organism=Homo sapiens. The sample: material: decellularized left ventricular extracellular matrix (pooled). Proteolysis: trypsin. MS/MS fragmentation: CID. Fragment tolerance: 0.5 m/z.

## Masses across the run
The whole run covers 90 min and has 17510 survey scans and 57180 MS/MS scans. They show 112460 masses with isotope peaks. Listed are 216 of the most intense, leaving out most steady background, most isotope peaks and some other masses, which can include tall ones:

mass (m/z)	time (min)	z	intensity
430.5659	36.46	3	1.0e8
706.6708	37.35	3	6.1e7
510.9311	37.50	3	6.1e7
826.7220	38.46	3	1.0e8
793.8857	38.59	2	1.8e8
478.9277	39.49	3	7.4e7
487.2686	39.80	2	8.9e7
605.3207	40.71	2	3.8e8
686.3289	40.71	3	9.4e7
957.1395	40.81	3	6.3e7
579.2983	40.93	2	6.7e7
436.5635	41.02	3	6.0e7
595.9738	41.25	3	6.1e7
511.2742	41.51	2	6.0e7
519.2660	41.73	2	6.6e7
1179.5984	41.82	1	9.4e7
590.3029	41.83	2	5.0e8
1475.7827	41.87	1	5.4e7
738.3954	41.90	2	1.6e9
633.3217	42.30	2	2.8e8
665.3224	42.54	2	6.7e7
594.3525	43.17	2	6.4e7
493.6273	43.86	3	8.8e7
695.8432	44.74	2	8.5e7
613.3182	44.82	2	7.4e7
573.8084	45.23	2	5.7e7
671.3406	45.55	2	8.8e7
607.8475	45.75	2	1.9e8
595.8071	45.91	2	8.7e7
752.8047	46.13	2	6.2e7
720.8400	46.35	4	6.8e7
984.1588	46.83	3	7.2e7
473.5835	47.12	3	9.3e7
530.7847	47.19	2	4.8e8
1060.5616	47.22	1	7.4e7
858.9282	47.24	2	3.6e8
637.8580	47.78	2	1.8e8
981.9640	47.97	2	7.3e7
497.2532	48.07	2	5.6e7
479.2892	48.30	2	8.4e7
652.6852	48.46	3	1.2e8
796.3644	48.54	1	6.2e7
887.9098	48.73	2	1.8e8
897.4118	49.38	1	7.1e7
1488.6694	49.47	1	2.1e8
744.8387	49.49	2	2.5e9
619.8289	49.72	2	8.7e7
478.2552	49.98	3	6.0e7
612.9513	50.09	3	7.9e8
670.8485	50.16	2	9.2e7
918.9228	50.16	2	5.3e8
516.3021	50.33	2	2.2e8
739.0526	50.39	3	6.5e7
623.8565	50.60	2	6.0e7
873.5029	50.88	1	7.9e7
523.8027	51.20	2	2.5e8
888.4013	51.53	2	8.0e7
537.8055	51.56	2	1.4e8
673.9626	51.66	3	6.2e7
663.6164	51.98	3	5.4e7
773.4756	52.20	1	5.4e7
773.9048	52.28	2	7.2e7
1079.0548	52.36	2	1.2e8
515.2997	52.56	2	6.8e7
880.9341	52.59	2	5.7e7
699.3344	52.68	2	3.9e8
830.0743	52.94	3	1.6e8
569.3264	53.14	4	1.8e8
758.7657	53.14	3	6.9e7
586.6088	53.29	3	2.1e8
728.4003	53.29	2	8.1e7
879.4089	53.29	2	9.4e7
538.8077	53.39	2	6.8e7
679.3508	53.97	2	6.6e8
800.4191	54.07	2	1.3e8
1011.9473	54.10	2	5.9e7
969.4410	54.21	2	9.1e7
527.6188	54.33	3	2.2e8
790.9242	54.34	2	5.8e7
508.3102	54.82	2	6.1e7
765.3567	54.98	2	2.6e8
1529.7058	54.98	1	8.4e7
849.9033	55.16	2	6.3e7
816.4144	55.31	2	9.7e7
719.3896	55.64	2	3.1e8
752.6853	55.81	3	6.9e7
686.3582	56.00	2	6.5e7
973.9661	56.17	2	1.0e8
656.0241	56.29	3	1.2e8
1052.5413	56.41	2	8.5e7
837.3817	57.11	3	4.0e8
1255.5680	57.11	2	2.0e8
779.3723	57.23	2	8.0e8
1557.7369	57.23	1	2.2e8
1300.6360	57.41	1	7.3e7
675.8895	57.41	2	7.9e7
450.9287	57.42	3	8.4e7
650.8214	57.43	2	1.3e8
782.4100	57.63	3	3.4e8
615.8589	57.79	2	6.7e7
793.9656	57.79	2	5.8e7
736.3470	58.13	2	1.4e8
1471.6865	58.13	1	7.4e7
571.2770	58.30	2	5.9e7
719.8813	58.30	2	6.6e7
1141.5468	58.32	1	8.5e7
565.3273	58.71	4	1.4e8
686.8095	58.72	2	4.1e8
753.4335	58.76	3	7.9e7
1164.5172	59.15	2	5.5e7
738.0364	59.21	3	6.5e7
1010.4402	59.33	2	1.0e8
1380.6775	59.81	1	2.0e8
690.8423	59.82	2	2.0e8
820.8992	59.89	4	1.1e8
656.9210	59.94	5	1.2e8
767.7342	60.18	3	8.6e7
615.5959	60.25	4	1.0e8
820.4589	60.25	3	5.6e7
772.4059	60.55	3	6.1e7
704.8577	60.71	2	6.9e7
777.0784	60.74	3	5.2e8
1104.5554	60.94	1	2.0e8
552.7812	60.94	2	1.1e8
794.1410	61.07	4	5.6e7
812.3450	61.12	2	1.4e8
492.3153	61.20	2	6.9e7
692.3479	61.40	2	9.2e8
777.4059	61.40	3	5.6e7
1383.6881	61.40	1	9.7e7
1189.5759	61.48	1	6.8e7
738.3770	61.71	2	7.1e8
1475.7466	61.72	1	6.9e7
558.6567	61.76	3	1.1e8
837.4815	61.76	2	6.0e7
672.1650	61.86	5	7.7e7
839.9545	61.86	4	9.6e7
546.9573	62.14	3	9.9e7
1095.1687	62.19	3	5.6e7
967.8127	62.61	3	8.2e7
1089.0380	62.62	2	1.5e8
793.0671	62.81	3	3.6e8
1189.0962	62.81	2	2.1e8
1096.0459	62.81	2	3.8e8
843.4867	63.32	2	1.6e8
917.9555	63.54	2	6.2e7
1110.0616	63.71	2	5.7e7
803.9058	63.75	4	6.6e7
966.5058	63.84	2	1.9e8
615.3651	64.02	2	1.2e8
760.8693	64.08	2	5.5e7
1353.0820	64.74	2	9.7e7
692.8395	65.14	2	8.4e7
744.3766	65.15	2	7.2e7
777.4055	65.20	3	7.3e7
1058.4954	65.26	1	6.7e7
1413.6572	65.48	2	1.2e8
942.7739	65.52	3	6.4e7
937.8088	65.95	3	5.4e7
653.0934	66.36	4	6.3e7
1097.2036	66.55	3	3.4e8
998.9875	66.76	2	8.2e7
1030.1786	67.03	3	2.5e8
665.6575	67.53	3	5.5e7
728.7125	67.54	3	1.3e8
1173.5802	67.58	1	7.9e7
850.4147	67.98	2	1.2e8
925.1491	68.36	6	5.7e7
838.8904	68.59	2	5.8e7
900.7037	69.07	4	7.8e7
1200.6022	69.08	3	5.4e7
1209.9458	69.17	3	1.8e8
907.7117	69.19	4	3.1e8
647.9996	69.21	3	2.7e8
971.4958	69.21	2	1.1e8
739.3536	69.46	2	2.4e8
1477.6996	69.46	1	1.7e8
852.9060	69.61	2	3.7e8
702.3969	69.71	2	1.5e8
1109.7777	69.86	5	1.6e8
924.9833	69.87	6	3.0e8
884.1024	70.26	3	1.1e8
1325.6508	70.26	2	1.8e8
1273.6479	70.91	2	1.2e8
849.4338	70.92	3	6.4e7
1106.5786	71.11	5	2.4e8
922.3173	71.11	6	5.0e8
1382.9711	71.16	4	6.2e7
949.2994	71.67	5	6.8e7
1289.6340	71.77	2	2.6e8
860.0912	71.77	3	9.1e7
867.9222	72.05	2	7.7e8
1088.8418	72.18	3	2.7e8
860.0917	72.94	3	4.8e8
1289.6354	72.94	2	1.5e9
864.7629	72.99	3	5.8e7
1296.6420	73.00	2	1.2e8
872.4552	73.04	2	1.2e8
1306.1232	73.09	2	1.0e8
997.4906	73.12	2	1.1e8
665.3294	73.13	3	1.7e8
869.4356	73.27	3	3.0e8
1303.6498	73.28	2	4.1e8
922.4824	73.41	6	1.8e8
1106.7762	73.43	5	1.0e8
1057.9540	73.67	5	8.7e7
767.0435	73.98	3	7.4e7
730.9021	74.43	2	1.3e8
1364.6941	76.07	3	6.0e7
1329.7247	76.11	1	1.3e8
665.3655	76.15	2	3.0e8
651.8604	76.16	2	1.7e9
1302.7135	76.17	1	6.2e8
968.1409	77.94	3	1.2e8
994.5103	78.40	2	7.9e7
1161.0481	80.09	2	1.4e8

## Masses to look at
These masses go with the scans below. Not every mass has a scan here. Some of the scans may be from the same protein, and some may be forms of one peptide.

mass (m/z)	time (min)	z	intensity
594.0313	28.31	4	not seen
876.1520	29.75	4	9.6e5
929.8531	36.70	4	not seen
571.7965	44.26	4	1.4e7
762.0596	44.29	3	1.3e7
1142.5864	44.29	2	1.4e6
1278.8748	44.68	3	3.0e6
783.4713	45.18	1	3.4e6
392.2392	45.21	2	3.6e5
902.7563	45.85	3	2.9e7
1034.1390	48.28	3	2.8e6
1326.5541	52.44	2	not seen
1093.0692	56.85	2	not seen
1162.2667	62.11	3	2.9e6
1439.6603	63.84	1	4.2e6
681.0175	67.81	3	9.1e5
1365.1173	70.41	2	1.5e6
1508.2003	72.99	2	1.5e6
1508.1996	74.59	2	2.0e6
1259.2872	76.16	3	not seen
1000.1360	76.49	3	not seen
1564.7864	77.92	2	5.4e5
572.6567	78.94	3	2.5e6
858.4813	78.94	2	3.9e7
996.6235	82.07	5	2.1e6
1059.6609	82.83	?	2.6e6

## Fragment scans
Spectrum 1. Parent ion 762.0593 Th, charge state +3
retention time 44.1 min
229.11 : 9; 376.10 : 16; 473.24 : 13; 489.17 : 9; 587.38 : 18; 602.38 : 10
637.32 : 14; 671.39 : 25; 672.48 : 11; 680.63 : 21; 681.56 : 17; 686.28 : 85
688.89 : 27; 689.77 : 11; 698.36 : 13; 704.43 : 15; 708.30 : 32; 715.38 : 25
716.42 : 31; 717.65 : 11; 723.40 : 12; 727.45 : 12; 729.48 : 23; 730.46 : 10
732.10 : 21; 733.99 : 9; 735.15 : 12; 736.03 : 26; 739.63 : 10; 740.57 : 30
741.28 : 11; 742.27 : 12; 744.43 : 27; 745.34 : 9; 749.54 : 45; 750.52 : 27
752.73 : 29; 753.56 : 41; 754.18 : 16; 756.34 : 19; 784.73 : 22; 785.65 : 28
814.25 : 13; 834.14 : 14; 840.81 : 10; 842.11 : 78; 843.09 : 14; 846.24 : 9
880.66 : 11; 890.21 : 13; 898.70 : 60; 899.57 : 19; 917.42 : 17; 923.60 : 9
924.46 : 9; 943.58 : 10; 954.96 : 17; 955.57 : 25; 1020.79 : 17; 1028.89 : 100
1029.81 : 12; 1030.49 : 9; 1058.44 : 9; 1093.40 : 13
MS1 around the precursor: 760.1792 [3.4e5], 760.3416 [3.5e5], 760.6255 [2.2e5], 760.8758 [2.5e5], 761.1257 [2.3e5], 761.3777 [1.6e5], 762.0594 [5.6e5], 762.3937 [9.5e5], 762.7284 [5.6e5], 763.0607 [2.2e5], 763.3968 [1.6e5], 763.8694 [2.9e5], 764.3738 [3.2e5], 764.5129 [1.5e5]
Proposed peptide: VEFLLNAHSSKDEVQNAVQR [high]
Protein: Collagen alpha-3(VI) chain (COL6A3, P12111)
Assignments:
229.11 b2
376.10 b3
473.24 y4
489.17 b4
587.38 y5
602.38 b5
637.32 y11(2+) or y17(3+)
671.39 b12(2+)
686.28 y18(3+)
715.38 y6
716.42 b6
736.03 b13(2+)
749.54 y13(2+)
756.34 precursor-H2O(3+)
785.65 b14(2+)
842.11 y15(2+)
898.70 y16(2+)
943.58 y8
954.96 y17(2+)
1028.89 y18(2+)
1058.44 y9
1093.40 y19(2+)

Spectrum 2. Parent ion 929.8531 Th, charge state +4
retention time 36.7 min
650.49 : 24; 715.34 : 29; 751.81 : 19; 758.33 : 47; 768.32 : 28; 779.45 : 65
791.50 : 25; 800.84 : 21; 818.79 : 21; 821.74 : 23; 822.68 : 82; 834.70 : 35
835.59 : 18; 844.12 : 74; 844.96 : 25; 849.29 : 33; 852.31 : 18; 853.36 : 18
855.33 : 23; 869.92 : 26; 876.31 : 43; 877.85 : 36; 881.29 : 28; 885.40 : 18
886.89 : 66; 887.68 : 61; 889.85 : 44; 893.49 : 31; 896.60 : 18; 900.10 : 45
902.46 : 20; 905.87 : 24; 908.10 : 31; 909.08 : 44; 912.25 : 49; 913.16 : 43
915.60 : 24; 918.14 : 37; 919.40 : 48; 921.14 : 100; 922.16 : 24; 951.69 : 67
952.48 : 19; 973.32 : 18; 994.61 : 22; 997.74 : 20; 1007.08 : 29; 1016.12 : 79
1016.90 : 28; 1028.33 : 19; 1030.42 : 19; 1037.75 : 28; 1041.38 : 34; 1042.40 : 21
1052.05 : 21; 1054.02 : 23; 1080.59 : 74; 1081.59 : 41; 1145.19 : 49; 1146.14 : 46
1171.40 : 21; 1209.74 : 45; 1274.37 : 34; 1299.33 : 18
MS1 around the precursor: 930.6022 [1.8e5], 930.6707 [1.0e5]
Proposed peptide: GHDGEDDEGEEEEEEEEEEEEASTEYGHQAHR [fairly high]
Protein: Sarcoplasmic reticulum histidine-rich calcium-binding protein (HRC, P23327)
Assignments:
650.49 b12(2+)
779.45 b14(2+)
855.33 b8
912.25 b9
951.69 y16(2+)
1016.12 y17(2+)
1037.75 b18(2+)
1041.38 b10
1042.40 b10 13C
1080.59 y18(2+)
1145.19 y19(2+)
1209.74 y20(2+)
1274.37 y21(2+)
1299.33 b12

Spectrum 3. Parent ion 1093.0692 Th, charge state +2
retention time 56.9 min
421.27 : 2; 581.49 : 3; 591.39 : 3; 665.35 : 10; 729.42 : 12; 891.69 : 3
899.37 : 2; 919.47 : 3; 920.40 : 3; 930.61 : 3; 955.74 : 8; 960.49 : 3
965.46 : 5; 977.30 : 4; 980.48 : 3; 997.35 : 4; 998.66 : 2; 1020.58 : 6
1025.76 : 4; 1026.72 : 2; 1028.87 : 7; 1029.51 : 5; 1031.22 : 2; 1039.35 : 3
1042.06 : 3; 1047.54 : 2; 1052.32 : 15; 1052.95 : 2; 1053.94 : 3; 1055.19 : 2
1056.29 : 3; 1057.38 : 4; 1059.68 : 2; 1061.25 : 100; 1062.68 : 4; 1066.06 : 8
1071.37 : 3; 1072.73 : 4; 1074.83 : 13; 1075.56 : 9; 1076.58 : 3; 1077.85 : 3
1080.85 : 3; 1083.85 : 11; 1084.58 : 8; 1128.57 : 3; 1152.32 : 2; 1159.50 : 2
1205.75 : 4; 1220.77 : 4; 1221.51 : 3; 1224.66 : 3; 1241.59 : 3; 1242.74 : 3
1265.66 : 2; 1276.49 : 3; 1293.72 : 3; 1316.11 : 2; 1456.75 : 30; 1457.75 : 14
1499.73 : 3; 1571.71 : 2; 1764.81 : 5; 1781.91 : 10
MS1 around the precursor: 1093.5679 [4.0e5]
Proposed peptide: KM[Oxidation]KPLDGSALYTGSALDFVR [fairly high]
Protein: Collagen alpha-3(VI) chain (COL6A3, P12111)
Assignments:
421.27 y3
729.42 b6
891.69 y17(2+)
955.74 y18(2+)
965.46 y9
1057.38 b10
1083.85 precursor-H2O(2+)
1128.57 y10
1220.77 b11
1224.66 y11-NH3
1241.59 y11
1242.74 y11 13C
1293.72 a12
1456.75 y14
1457.75 y14 13C
1571.71 y15
1781.91 y17

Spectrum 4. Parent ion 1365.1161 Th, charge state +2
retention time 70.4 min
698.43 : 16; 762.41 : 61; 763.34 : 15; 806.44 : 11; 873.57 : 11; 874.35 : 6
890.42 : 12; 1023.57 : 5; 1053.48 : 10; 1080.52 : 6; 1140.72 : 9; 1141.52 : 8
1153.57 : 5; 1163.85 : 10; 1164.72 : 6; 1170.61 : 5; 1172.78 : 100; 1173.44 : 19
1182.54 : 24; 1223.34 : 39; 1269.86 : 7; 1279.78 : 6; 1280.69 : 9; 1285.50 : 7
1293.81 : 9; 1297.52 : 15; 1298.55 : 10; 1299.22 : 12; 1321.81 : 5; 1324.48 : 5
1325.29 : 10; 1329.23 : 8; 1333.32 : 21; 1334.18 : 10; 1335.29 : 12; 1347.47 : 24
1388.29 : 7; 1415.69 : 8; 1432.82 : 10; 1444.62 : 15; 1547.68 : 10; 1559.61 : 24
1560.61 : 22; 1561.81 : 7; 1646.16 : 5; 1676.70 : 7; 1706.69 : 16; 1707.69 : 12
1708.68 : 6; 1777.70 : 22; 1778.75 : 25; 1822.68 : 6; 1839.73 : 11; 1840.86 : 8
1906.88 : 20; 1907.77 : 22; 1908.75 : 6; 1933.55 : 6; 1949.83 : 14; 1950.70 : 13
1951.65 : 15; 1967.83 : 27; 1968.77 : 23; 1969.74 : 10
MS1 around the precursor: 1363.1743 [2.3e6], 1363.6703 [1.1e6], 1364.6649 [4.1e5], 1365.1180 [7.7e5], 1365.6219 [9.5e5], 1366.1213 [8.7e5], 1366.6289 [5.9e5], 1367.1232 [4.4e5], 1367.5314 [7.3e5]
Proposed peptide: VANTPSGPVEAFDFDEYQPEM[Oxidation]LEK [medium]; else VANTPSGPVEAFDFDEYQP[Oxidation]EMLEK [very low]
Localization is not certain.
Protein: Collagen alpha-3(VI) chain (COL6A3, P12111)
Assignments under the best match:
762.41 y6
763.34 y6 13C
806.44 b9-NH3
890.42 y7
1023.57 b11
1053.48 y8
1080.52 y18(2+)
1153.57 b12-NH3
1170.61 b12
1172.78 y20(2+)
1182.54 y9
1223.34 y21(2+)
1285.50 b13
1297.52 y10
1298.55 y10 13C
1415.69 b14-NH3
1444.62 y11
1547.68 b15
1559.61 y12
1560.61 y12 13C
1676.70 b16
1706.69 y13
1707.69 y13 13C
1777.70 y14
1778.75 y14 13C
1822.68 b17-NH3
1839.73 b17
1840.86 b17 13C
1906.88 y15
1907.77 y15 13C
1949.83 b18-H2O
1950.70 b18-H2O 13C
1967.83 b18
1968.77 b18 13C

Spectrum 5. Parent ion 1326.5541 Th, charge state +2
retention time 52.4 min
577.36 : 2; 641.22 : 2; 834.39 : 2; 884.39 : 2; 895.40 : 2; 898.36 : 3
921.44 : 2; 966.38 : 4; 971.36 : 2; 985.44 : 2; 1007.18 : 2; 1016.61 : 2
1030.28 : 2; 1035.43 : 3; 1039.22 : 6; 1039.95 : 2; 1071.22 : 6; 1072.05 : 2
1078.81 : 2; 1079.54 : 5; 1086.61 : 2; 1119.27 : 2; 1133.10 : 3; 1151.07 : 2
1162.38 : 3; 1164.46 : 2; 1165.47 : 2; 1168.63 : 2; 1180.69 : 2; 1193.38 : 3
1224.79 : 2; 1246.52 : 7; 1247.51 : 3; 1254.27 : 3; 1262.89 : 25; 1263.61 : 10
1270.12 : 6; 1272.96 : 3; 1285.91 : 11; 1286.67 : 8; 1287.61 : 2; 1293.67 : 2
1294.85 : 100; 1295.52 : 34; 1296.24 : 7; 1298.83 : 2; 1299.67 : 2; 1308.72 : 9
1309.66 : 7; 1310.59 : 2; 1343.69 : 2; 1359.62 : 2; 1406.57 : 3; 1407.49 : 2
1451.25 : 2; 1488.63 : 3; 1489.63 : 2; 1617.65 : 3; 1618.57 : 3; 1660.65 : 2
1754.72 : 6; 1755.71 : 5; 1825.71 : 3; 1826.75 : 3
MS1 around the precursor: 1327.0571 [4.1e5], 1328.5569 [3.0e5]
Proposed peptide: FGFC[Carbamidomethyl]PM[Oxidation]AAHEEIC[Carbamidomethyl]TTNEGVM[Oxidation]YR [fairly high]
Protein: Fibronectin (FN1, P02751)
Assignments:
641.22 y5
884.39 y7
898.36 b8
985.44 y8
1035.43 b9
1086.61 y9
1151.07 y19(2+)
1164.46 b10
1246.52 y10
1247.51 y10 13C
1359.62 y11
1406.57 b12
1407.49 b12 13C
1488.63 y12
1489.63 y12 13C
1617.65 y13
1618.57 y13 13C
1754.72 y14
1755.71 y14 13C
1825.71 y15
1826.75 y15 13C

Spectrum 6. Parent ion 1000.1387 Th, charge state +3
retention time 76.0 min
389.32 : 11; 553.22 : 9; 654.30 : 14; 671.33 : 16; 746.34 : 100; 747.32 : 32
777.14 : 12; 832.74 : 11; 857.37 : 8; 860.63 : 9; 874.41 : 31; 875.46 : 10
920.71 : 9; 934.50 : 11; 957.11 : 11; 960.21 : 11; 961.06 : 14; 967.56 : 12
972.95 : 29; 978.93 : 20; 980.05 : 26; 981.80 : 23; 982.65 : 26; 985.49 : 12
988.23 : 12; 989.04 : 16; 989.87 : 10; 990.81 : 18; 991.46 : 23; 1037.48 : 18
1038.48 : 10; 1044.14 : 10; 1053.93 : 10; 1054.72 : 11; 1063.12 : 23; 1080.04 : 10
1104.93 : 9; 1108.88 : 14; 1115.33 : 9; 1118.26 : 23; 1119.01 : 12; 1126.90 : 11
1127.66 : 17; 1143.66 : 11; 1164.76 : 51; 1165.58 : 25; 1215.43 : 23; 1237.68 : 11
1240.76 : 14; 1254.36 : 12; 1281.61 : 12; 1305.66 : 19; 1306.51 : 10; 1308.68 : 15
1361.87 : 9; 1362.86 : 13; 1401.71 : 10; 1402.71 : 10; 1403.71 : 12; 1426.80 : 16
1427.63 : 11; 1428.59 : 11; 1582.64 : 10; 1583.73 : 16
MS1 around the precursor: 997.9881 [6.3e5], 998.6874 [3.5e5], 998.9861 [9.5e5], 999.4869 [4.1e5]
Proposed peptide: VSVVANTPSGPVEAFDFDEYQPEMLEK [fairly high]
Protein: Collagen alpha-3(VI) chain (COL6A3, P12111)
Assignments:
389.32 y3
654.30 b7-NH3
671.33 b7
746.34 y6
747.32 y6 13C
857.37 y7-NH3
874.41 y7
875.46 y7 13C
991.46 b11-H2O
1037.48 y8
1038.48 y8 13C
1044.14 y17(2+)
1053.93 b20-H2O(2+)
1063.12 b20(2+)
1126.90 b21(2+)
1164.76 y20(2+)
1237.68 b13
1281.61 y10
1305.66 b24(2+)
1308.68 b14
1426.80 b26(2+)
1428.59 y11

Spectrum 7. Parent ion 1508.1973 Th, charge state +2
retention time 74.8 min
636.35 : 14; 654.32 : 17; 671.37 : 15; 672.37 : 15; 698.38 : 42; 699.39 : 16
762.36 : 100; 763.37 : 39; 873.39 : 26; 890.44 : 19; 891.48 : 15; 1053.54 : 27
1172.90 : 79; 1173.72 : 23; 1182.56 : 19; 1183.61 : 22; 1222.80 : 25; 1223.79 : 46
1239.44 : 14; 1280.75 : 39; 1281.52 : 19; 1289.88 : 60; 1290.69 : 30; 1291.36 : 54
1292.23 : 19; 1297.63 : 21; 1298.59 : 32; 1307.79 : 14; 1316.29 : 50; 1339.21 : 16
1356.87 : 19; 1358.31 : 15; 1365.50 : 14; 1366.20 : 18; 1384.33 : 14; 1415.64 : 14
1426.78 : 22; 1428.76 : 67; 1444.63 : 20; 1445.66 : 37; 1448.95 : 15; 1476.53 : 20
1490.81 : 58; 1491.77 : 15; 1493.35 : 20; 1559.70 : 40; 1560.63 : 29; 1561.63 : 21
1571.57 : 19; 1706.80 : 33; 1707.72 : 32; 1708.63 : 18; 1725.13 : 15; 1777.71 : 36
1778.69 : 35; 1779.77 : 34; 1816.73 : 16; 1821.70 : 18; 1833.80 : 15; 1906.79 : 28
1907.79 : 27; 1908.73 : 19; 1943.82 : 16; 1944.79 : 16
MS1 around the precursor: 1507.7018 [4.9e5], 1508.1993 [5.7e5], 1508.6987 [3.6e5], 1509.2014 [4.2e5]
Proposed peptide: VSVVAN[Deamidated]TPSGPVEAFDFDEYQPEM[Oxidation]LEK [low]; else VSVVAN[Deamidated]TPSGPVEAFDFDEYQP[Oxidation]EMLEK [very low]
Localization is not certain.
Protein: Collagen alpha-3(VI) chain (COL6A3, P12111), if the peptide is right
Assignments under the best match:
654.32 b7-H2O
672.37 b7
762.36 y6
763.37 y6 13C
873.39 y7-NH3
890.44 y7
1053.54 y8
1172.90 y20(2+)
1182.56 y9
1280.75 y22(2+)
1297.63 y10
1316.29 y23(2+)
1415.64 y25(2+)
1444.63 y11
1559.70 y12
1560.63 y12 13C
1706.80 y13
1707.72 y13 13C
1777.71 y14
1778.69 y14 13C
1833.80 b18
1906.79 y15
1907.79 y15 13C

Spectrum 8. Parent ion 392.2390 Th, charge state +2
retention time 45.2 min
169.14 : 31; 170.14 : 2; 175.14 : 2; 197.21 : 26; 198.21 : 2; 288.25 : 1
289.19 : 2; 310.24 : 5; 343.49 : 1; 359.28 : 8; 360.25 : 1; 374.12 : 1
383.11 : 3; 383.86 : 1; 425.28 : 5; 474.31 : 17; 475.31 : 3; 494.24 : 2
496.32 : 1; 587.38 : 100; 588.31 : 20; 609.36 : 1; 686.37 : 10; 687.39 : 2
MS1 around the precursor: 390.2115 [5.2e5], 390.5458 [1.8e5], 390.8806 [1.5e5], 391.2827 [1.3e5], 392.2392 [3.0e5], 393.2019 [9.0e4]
Proposed peptide: PVLDAIR [high]
Protein: Collagen alpha-3(VI) chain (COL6A3, P12111)
Assignments:
169.14 a2
175.14 y1
197.21 b2
288.25 y2
310.24 b3
359.28 y3
360.25 y3 13C
383.11 precursor-H2O(2+)
425.28 b4
474.31 y4
475.31 y4 13C
496.32 b5
587.38 y5
588.31 y5 13C
609.36 b6
686.37 y6
687.39 y6 13C

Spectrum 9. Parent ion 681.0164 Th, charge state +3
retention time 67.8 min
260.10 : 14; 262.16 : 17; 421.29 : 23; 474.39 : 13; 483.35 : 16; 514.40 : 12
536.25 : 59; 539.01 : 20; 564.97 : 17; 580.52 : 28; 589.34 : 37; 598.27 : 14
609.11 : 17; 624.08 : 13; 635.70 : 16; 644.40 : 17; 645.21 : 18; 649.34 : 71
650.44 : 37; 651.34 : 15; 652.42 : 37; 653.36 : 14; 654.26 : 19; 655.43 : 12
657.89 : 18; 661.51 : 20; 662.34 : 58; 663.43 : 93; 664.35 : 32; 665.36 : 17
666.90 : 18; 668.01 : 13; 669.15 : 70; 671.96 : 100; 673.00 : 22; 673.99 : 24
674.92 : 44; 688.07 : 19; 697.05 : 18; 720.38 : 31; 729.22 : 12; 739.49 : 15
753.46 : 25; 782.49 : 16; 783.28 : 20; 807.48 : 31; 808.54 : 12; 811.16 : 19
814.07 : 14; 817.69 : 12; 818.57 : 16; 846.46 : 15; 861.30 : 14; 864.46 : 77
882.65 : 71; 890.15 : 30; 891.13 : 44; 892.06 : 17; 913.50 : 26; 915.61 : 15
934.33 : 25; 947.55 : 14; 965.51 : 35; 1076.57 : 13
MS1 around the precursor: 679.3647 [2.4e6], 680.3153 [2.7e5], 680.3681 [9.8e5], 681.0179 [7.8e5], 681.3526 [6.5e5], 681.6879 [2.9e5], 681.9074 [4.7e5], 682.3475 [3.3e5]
Against scan 3, the neutral mass is about 144.10 Da lighter. The peaks in common include scan 3's y3 and y9. Moved by the same mass: that scan's b10 to 913.50 (b9 here), b11 to 1076.57 (b10 here).
Proposed peptide: MKPLDGSALYTGSALDFVR [high]
Protein: Collagen alpha-3(VI) chain (COL6A3, P12111)
Assignments:
260.10 b2
421.29 y3
483.35 y9(2+)
536.25 y4
539.01 b10(2+)
564.97 y10(2+)
589.34 b11(2+)
649.34 y5
650.44 y5 13C
652.42 b13-H2O(2+)
661.51 b13(2+)
697.05 b14(2+)
720.38 y6
729.22 y14(2+) or b7
753.46 b15(2+)
807.48 y7
808.54 y7 13C
811.16 b16(2+)
846.46 y8-H2O
864.46 y8
913.50 b9
965.51 y9
1076.57 b10

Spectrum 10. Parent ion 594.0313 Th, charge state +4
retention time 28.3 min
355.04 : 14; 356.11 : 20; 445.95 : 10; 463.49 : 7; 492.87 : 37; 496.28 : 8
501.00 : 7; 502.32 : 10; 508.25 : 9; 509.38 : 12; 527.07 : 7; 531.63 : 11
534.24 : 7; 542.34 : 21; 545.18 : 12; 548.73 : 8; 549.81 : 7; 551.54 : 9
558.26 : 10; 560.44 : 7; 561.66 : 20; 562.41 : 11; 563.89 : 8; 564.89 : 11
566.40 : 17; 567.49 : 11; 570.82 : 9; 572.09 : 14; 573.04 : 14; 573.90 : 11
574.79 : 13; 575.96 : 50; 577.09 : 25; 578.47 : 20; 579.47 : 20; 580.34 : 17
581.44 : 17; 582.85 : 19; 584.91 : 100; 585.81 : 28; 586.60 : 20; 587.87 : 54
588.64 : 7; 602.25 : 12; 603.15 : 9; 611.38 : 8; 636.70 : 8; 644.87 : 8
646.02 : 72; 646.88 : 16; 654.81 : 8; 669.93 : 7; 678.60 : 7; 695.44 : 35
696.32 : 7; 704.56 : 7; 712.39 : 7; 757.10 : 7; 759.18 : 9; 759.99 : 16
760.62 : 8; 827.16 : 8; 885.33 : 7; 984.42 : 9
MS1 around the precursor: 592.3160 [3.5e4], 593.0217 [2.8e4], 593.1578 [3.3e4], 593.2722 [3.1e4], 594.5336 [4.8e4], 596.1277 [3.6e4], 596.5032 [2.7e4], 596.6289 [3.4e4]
Proposed peptide: VPREEDEEVSAELGHQ[Deamidated]APSHR [fairly high]
Protein: Sarcoplasmic reticulum histidine-rich calcium-binding protein (HRC, P23327)
Assignments:
445.95 y8(2+)
492.87 b8(2+)
496.28 y4
502.32 y9(2+)
542.34 b9(2+)
602.25 y11(2+)
611.38 b5
646.02 y12(2+)
695.44 y13(2+)
759.99 y14(2+)
984.42 b8

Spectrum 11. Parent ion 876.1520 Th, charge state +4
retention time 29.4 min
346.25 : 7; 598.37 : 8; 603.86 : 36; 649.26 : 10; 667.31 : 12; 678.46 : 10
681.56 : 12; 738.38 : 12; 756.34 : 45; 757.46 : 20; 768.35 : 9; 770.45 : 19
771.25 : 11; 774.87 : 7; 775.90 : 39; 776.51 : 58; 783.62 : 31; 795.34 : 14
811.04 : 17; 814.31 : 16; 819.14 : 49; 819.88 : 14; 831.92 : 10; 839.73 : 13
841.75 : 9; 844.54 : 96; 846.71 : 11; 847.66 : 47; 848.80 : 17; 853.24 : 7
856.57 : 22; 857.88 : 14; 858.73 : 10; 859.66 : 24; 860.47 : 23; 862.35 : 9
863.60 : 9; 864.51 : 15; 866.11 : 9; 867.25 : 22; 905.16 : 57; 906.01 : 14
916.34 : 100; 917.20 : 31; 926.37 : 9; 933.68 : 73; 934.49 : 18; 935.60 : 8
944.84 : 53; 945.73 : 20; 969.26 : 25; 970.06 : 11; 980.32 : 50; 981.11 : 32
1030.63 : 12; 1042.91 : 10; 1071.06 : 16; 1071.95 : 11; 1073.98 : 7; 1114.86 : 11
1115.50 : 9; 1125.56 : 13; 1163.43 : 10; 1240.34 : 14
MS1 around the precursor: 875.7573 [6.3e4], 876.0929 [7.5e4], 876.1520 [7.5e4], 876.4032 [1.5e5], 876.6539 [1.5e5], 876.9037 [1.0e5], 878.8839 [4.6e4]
Proposed peptide: GAP[Oxidation]GDRGEP[Oxidation]GPP[Oxidation]GPAGFAGPP[Oxidation]GADGQP[Oxidation]GAKGEPGDAGAK [very low]; else GAP[Oxidation]GDRGEP[Oxidation]GPP[Oxidation]GPAGFAGPP[Oxidation]GADGQPGAKGEP[Oxidation]GDAGAK [very low]
Localization is not certain.
Protein: Collagen alpha-1(I) chain (COL1A1, P02452), if the peptide is right
Assignments under the best match:
346.25 y4
603.86 y20(3+)
678.46 y15(2+)
681.56 b15(2+)
738.38 b8-H2O or y25(3+)
756.34 b8
757.46 b8 13C
783.62 b17(2+)
819.14 b18(2+)
847.66 b19(2+)
856.57 y19(2+)
859.66 y29(3+)
905.16 y20(2+)
916.34 y31(3+)
926.37 b10
933.68 y21(2+)
969.26 y22(2+)
1042.91 y23(2+)
1071.06 y24(2+)
1073.98 b24(2+)
1240.34 y28(2+)

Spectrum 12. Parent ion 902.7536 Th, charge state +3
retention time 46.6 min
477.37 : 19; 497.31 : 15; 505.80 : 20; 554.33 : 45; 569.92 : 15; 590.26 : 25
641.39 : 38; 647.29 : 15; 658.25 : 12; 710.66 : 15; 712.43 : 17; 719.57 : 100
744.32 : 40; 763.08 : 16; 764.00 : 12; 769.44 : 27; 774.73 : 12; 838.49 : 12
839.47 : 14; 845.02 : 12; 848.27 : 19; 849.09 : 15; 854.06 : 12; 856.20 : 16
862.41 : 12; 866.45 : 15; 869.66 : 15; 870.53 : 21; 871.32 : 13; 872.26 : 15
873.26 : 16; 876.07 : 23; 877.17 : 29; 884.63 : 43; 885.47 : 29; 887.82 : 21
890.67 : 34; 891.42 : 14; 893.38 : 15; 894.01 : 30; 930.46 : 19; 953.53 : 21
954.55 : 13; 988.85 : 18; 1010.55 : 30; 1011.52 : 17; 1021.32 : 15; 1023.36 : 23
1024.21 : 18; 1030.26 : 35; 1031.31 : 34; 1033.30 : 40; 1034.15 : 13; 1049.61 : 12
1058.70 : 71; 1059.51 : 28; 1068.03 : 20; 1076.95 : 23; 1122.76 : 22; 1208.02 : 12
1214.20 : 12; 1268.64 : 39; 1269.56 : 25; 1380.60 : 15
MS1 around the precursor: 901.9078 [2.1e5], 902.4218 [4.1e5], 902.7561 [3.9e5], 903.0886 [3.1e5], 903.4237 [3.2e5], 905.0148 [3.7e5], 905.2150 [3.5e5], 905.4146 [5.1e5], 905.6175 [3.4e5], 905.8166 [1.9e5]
Proposed peptide: [Gln->pyro-Glu]-QQSLGGSESPGPAPC[Carbamidomethyl]SPGLSASPASSPGR [low]
Protein: FHF complex subunit HOOK-interacting protein 1B (FHIP1B, Q8N612), if the peptide is right
Assignments:
497.31 b5
554.33 b6
641.39 b7
848.27 y18(2+)
877.17 y19(2+)
1033.30 y22(2+)
1076.95 y23(2+)

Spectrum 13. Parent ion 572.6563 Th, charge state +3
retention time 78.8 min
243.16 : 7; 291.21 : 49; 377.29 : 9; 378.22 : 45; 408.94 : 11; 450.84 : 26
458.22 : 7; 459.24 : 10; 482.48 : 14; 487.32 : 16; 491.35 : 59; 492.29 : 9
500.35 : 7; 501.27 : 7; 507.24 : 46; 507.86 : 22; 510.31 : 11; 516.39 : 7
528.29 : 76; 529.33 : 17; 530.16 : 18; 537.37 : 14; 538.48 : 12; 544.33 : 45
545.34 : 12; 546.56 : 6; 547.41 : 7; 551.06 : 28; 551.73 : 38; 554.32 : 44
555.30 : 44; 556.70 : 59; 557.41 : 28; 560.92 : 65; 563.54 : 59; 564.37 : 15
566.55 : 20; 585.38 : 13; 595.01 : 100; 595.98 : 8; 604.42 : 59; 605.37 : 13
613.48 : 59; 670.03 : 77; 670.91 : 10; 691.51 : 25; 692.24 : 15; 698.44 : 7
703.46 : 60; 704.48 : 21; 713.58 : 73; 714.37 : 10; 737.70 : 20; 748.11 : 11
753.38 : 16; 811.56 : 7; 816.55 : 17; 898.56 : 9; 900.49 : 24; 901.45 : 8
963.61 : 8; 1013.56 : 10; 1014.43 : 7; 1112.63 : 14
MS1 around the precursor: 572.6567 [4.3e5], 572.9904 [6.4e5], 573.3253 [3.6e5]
Proposed peptide: IEEGVPQFLVLISSGK [high]
Protein: Collagen alpha-3(VI) chain (COL6A3, P12111)
Assignments:
243.16 b2
291.21 y3
378.22 y4
408.94 y8(2+)
450.84 b8(2+)
482.48 y9(2+)
491.35 y5
492.29 y5 13C
500.35 a5
507.24 b9(2+)
510.31 b5-H2O
528.29 b5
529.33 b5 13C
537.37 y10-H2O(2+)
556.70 b10(2+)
595.01 y11(2+)
604.42 y6
605.37 y6 13C
613.48 b11(2+)
670.03 b12(2+)
703.46 y7
704.48 y7 13C
713.58 b13(2+)
737.70 y14(2+)
748.11 b14-H2O(2+)
753.38 b7
816.55 y8
900.49 b8
901.45 b8 13C
963.61 y9
1013.56 b9
1014.43 b9 13C
1112.63 b10

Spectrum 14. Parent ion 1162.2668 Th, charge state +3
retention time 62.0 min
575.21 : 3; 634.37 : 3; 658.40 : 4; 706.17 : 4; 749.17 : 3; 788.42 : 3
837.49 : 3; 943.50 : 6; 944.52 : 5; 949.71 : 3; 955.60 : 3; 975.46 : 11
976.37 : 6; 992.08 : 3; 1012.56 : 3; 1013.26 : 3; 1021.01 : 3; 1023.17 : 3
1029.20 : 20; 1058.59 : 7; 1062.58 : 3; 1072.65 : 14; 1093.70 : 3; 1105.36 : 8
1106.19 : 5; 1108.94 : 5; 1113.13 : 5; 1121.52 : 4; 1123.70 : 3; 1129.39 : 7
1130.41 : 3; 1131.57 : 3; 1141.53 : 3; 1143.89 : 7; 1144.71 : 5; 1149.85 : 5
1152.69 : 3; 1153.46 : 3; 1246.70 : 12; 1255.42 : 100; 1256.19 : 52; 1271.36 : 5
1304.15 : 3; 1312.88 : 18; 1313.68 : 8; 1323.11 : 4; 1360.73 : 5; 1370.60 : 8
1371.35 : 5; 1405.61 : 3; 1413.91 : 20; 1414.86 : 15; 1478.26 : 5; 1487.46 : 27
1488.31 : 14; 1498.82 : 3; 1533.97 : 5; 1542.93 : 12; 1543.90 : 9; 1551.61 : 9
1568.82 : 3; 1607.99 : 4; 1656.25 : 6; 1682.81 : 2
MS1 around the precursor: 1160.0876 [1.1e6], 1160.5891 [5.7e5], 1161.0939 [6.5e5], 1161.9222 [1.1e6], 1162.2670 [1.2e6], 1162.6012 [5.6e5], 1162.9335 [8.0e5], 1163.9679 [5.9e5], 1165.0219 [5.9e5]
Proposed peptide: VAVIQFSDDPKVEFLLNAHSSKDEVQNAVQR via the M+1 peak [medium]; else VAVIQFSDDPKVEFLLN[Deamidated]AHSSKDEVQNAVQR [very low]
A deamidated peptide is hard to tell from a heavier isotope of the unmodified one.
Protein: Collagen alpha-3(VI) chain (COL6A3, P12111)
Assignments under the best match:
658.40 b6
943.50 y8
944.52 y8 13C
975.46 b9
976.37 b9 13C
1058.59 y9
1062.58 b19(2+)
1072.65 b10
1149.85 b21(2+)
1255.42 y22(2+)
1271.36 b23(2+)
1312.88 y23(2+)
1360.73 y12
1413.91 y25(2+)
1487.46 y26(2+)
1551.61 y27(2+)
1568.82 y14
1607.99 y28(2+)
1682.81 y15

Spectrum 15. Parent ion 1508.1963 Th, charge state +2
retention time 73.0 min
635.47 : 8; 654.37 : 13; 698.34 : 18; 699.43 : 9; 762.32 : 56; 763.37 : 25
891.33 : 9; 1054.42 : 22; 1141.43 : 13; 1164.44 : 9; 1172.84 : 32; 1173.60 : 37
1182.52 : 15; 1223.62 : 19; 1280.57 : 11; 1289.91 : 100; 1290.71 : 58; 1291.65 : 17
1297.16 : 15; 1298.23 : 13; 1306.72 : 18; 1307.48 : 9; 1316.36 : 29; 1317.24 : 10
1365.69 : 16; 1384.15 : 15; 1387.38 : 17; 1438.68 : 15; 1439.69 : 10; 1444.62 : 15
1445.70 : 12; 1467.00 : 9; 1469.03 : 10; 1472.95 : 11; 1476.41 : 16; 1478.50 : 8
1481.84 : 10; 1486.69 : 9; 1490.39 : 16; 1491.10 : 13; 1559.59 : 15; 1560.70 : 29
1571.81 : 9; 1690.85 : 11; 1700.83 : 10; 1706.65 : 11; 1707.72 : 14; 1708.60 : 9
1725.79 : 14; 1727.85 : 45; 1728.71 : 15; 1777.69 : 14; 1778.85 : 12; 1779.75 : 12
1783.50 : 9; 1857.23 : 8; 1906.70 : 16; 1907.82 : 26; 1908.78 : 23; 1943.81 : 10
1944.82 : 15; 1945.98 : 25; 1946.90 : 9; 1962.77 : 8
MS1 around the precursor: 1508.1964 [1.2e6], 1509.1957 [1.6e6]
Proposed peptide: VSVVAN[Deamidated]TPSGPVEAFDFDEYQPEM[Oxidation]LEK [very low]; else VSVVAN[Deamidated]TPSGPVEAFDFDEYQP[Oxidation]EMLEK [very low]
Localization is not certain.
Protein: Collagen alpha-3(VI) chain (COL6A3, P12111), if the peptide is right
Assignments under the best match:
654.37 b7-H2O
762.32 y6
763.37 y6 13C
1164.44 y9-H2O
1172.84 y20(2+)
1182.52 y9
1280.57 y22(2+) or y10-NH3
1316.36 y23(2+)
1365.69 y24(2+)
1438.68 b15-H2O
1444.62 y11
1445.70 y11 13C
1559.59 y12
1571.81 b16
1700.83 b17-H2O
1706.65 y13
1707.72 y13 13C
1777.69 y14
1778.85 y14 13C
1906.70 y15
1944.82 b19-H2O
1962.77 b19

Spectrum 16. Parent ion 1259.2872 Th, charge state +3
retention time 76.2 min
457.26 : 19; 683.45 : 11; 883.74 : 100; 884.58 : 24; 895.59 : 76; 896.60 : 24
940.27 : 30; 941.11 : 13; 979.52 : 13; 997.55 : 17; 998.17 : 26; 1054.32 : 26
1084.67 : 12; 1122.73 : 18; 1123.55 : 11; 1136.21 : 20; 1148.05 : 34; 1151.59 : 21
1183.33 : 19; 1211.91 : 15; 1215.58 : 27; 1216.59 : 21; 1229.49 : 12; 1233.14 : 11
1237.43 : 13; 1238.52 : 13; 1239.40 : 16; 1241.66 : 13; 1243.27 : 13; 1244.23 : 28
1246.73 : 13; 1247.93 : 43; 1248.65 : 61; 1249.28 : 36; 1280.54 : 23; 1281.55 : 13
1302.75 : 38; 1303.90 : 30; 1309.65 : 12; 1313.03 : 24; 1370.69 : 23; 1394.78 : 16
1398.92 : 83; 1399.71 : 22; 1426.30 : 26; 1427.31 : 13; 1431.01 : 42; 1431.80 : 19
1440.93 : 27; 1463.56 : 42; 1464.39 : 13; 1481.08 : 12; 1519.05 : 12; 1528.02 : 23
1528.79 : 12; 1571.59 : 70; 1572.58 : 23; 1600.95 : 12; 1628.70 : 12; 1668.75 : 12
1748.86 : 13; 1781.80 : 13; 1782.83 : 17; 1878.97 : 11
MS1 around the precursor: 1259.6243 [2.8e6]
Proposed peptide: VEYELSEEGDEPQYLDLPSTATSVN[Deamidated]IPDLLPGRK [very low]
Protein: Fibronectin (FN1, P02751), if the peptide is right
Assignments:
457.26 y4
683.45 y6
883.74 y17(2+)
895.59 y8
896.60 y8 13C
940.27 y18(2+)
979.52 b8
998.17 y19(2+)
1136.21 y21(2+)
1148.05 b20(2+)
1151.59 b10
1183.33 y32(3+) or b21(2+)
1248.65 y23(2+)
1280.54 b11
1281.55 b11 13C
1309.65 y12
1313.03 y24(2+)
1370.69 y25(2+)
1398.92 y26(2+)
1463.56 y27(2+)
1571.59 y29(2+)
1628.70 y30(2+)
1668.75 b14
1781.80 b15
1782.83 b15 13C

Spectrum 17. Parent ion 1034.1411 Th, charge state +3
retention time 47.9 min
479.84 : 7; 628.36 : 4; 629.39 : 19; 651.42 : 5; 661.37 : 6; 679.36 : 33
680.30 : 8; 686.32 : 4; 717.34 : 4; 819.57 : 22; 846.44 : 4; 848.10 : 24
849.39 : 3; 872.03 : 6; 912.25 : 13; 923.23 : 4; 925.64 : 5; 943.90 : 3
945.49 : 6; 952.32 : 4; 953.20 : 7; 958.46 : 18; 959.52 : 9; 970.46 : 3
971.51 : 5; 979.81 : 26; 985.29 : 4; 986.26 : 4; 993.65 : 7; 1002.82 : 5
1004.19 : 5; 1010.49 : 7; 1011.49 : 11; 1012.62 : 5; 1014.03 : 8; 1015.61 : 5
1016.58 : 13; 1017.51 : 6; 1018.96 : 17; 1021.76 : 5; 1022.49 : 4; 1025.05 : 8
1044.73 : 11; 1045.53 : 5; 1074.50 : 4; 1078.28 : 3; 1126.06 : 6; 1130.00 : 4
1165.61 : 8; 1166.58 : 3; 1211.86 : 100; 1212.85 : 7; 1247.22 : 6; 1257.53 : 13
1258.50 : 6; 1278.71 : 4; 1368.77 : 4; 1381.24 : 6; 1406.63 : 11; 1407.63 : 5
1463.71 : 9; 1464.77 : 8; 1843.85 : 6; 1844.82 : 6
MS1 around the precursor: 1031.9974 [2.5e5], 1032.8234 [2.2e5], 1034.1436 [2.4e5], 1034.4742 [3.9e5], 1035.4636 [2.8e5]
Proposed peptide: GLP[Oxidation]GPP[Oxidation]GAP[Oxidation]GPQGFQGPPGEP[Oxidation]GEP[Oxidation]GASGPM[Oxidation]GPR [very low]; else GLP[Oxidation]GPP[Oxidation]GAP[Oxidation]GPQGFQGPPGEP[Oxidation]GEP[Oxidation]GASGP[Oxidation]MGPR [very low]; else GLP[Oxidation]GPP[Oxidation]GAP[Oxidation]GPQGFQGPPGEP[Oxidation]GEP[Oxidation]GASGPMGP[Oxidation]R [very low]
Localization is not certain.
Protein: Collagen alpha-1(I) chain (COL1A1, P02452), if the peptide is right
Assignments under the best match:
479.84 y10(2+)
629.39 y13(2+)
661.37 b8-H2O
679.36 b8
680.30 b8 13C
717.34 y7
819.57 y17(2+)
848.10 y18(2+)
849.39 b10
912.25 y19(2+)
958.46 y10
959.52 y10 13C
1014.03 y21(2+)
1074.50 b12
1078.28 y22(2+)
1211.86 y25(2+)
1247.22 y26(2+)
1257.53 y13
1258.50 y13 13C
1278.71 b14
1406.63 b15
1407.63 b15 13C
1463.71 b16
1464.77 b16 13C
1843.85 b20
1844.82 b20 13C

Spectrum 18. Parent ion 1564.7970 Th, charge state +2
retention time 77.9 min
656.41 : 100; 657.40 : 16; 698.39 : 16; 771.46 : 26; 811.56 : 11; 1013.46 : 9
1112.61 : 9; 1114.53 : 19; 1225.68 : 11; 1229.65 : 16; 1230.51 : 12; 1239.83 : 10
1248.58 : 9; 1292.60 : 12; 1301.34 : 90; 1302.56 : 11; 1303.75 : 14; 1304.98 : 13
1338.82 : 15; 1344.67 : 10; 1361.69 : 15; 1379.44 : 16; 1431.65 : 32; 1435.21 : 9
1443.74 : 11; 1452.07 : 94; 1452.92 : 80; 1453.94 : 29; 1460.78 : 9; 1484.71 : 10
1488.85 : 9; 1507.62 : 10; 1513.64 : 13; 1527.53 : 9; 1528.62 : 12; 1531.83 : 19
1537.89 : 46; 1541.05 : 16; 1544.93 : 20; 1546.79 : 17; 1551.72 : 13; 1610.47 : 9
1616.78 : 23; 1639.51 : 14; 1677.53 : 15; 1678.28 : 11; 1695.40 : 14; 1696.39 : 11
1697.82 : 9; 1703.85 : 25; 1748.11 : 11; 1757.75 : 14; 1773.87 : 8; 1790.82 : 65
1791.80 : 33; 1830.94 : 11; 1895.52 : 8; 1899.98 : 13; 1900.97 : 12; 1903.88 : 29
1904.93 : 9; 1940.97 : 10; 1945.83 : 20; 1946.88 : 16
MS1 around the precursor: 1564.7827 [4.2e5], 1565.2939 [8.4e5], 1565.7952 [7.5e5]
Against scan 13, this peptide measures about 1412.63 Da heavier. Shared peaks include that scan's b9 and b10. Moved by the same mass, divided by the ion's charge: that scan's y3 to 1703.85 (y16 here), y4 to 1790.82 (y17 here), y5 to 1903.88 (y18 here), y11(2+) to 1301.34 (y24(2+) here), y14(2+) to 1443.74 (y27(2+) here).
Proposed peptide: IEEGVPQFLVLISSGKSDDEVDDPAVELK [high]
Protein: Collagen alpha-3(VI) chain (COL6A3, P12111)
Assignments:
656.41 y6
657.40 y6 13C
771.46 y7
1013.46 b9
1112.61 b10
1114.53 y10
1225.68 b11
1229.65 y11
1230.51 y11 13C
1301.34 y24(2+)
1338.82 b12
1344.67 y12
1379.44 y26(2+)
1431.65 y13
1443.74 y27(2+)
1616.78 y15
1697.82 b16
1703.85 y16
1790.82 y17
1791.80 y17 13C
1899.98 b18
1900.97 b18 13C
1903.88 y18
1904.93 y18 13C

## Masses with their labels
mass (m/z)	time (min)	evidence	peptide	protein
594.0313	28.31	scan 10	VPREEDEEVSAELGHQ[Deamidated]APSHR	HRC
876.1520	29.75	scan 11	GAP[Oxidation]GDRGEP[Oxidation]GPP[Oxidation]GPAGFAGPP[Oxidation]GADGQP[Oxidation]GAKGEPGDAGAK (only a guess)	COL1A1, if the peptide is right
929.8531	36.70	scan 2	GHDGEDDEGEEEEEEEEEEEEASTEYGHQAHR	HRC
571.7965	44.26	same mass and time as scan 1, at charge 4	VEFLLNAHSSKDEVQNAVQR	COL6A3
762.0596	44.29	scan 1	VEFLLNAHSSKDEVQNAVQR	COL6A3
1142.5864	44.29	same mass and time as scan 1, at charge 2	VEFLLNAHSSKDEVQNAVQR	COL6A3
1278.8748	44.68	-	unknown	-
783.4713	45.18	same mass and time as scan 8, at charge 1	PVLDAIR	COL6A3
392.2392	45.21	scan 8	PVLDAIR	COL6A3
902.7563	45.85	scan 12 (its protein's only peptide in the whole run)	[Gln->pyro-Glu]-QQSLGGSESPGPAPC[Carbamidomethyl]SPGLSASPASSPGR (only a guess)	FHIP1B, if the peptide is right (rests on one peptide)
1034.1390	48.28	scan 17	GLP[Oxidation]GPP[Oxidation]GAP[Oxidation]GPQGFQGPPGEP[Oxidation]GEP[Oxidation]GASGPM[Oxidation]GPR (only a guess)	COL1A1, if the peptide is right
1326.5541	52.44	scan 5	FGFC[Carbamidomethyl]PM[Oxidation]AAHEEIC[Carbamidomethyl]TTNEGVM[Oxidation]YR	FN1
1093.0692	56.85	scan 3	KM[Oxidation]KPLDGSALYTGSALDFVR	COL6A3
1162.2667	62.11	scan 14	VAVIQFSDDPKVEFLLNAHSSKDEVQNAVQR via the M+1 peak (uncertain)	COL6A3
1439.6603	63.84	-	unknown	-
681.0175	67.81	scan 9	MKPLDGSALYTGSALDFVR	COL6A3
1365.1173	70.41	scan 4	VANTPSGPVEAFDFDEYQPEM[Oxidation]LEK (site uncertain)	COL6A3
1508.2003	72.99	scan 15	VSVVAN[Deamidated]TPSGPVEAFDFDEYQPEM[Oxidation]LEK (only a guess)	COL6A3, if the peptide is right
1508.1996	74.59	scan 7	VSVVAN[Deamidated]TPSGPVEAFDFDEYQPEM[Oxidation]LEK (only a guess)	COL6A3, if the peptide is right
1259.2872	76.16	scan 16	VEYELSEEGDEPQYLDLPSTATSVN[Deamidated]IPDLLPGRK (only a guess)	FN1, if the peptide is right
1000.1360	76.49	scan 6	VSVVANTPSGPVEAFDFDEYQPEMLEK	COL6A3
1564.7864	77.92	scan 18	IEEGVPQFLVLISSGKSDDEVDDPAVELK	COL6A3
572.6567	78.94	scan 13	IEEGVPQFLVLISSGK	COL6A3
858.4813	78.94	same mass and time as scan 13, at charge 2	IEEGVPQFLVLISSGK	COL6A3
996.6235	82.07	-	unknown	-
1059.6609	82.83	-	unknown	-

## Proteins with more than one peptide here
- Scans 1, 3, 4, 6, 8, 9, 13, 14 and 18: 9 peptides of Collagen alpha-3(VI) chain (COL6A3, P12111). These scans cover residues 514-533, 1271-1301, 1332-1360, 1498-1504 and 1887-1913 of its 3177 residues. Scans 7 and 15 may belong here too.
- Scans 2 and 10: 2 peptides of Sarcoplasmic reticulum histidine-rich calcium-binding protein (HRC, P23327). These scans cover residues 184-215 and 422-442 of its 699 residues.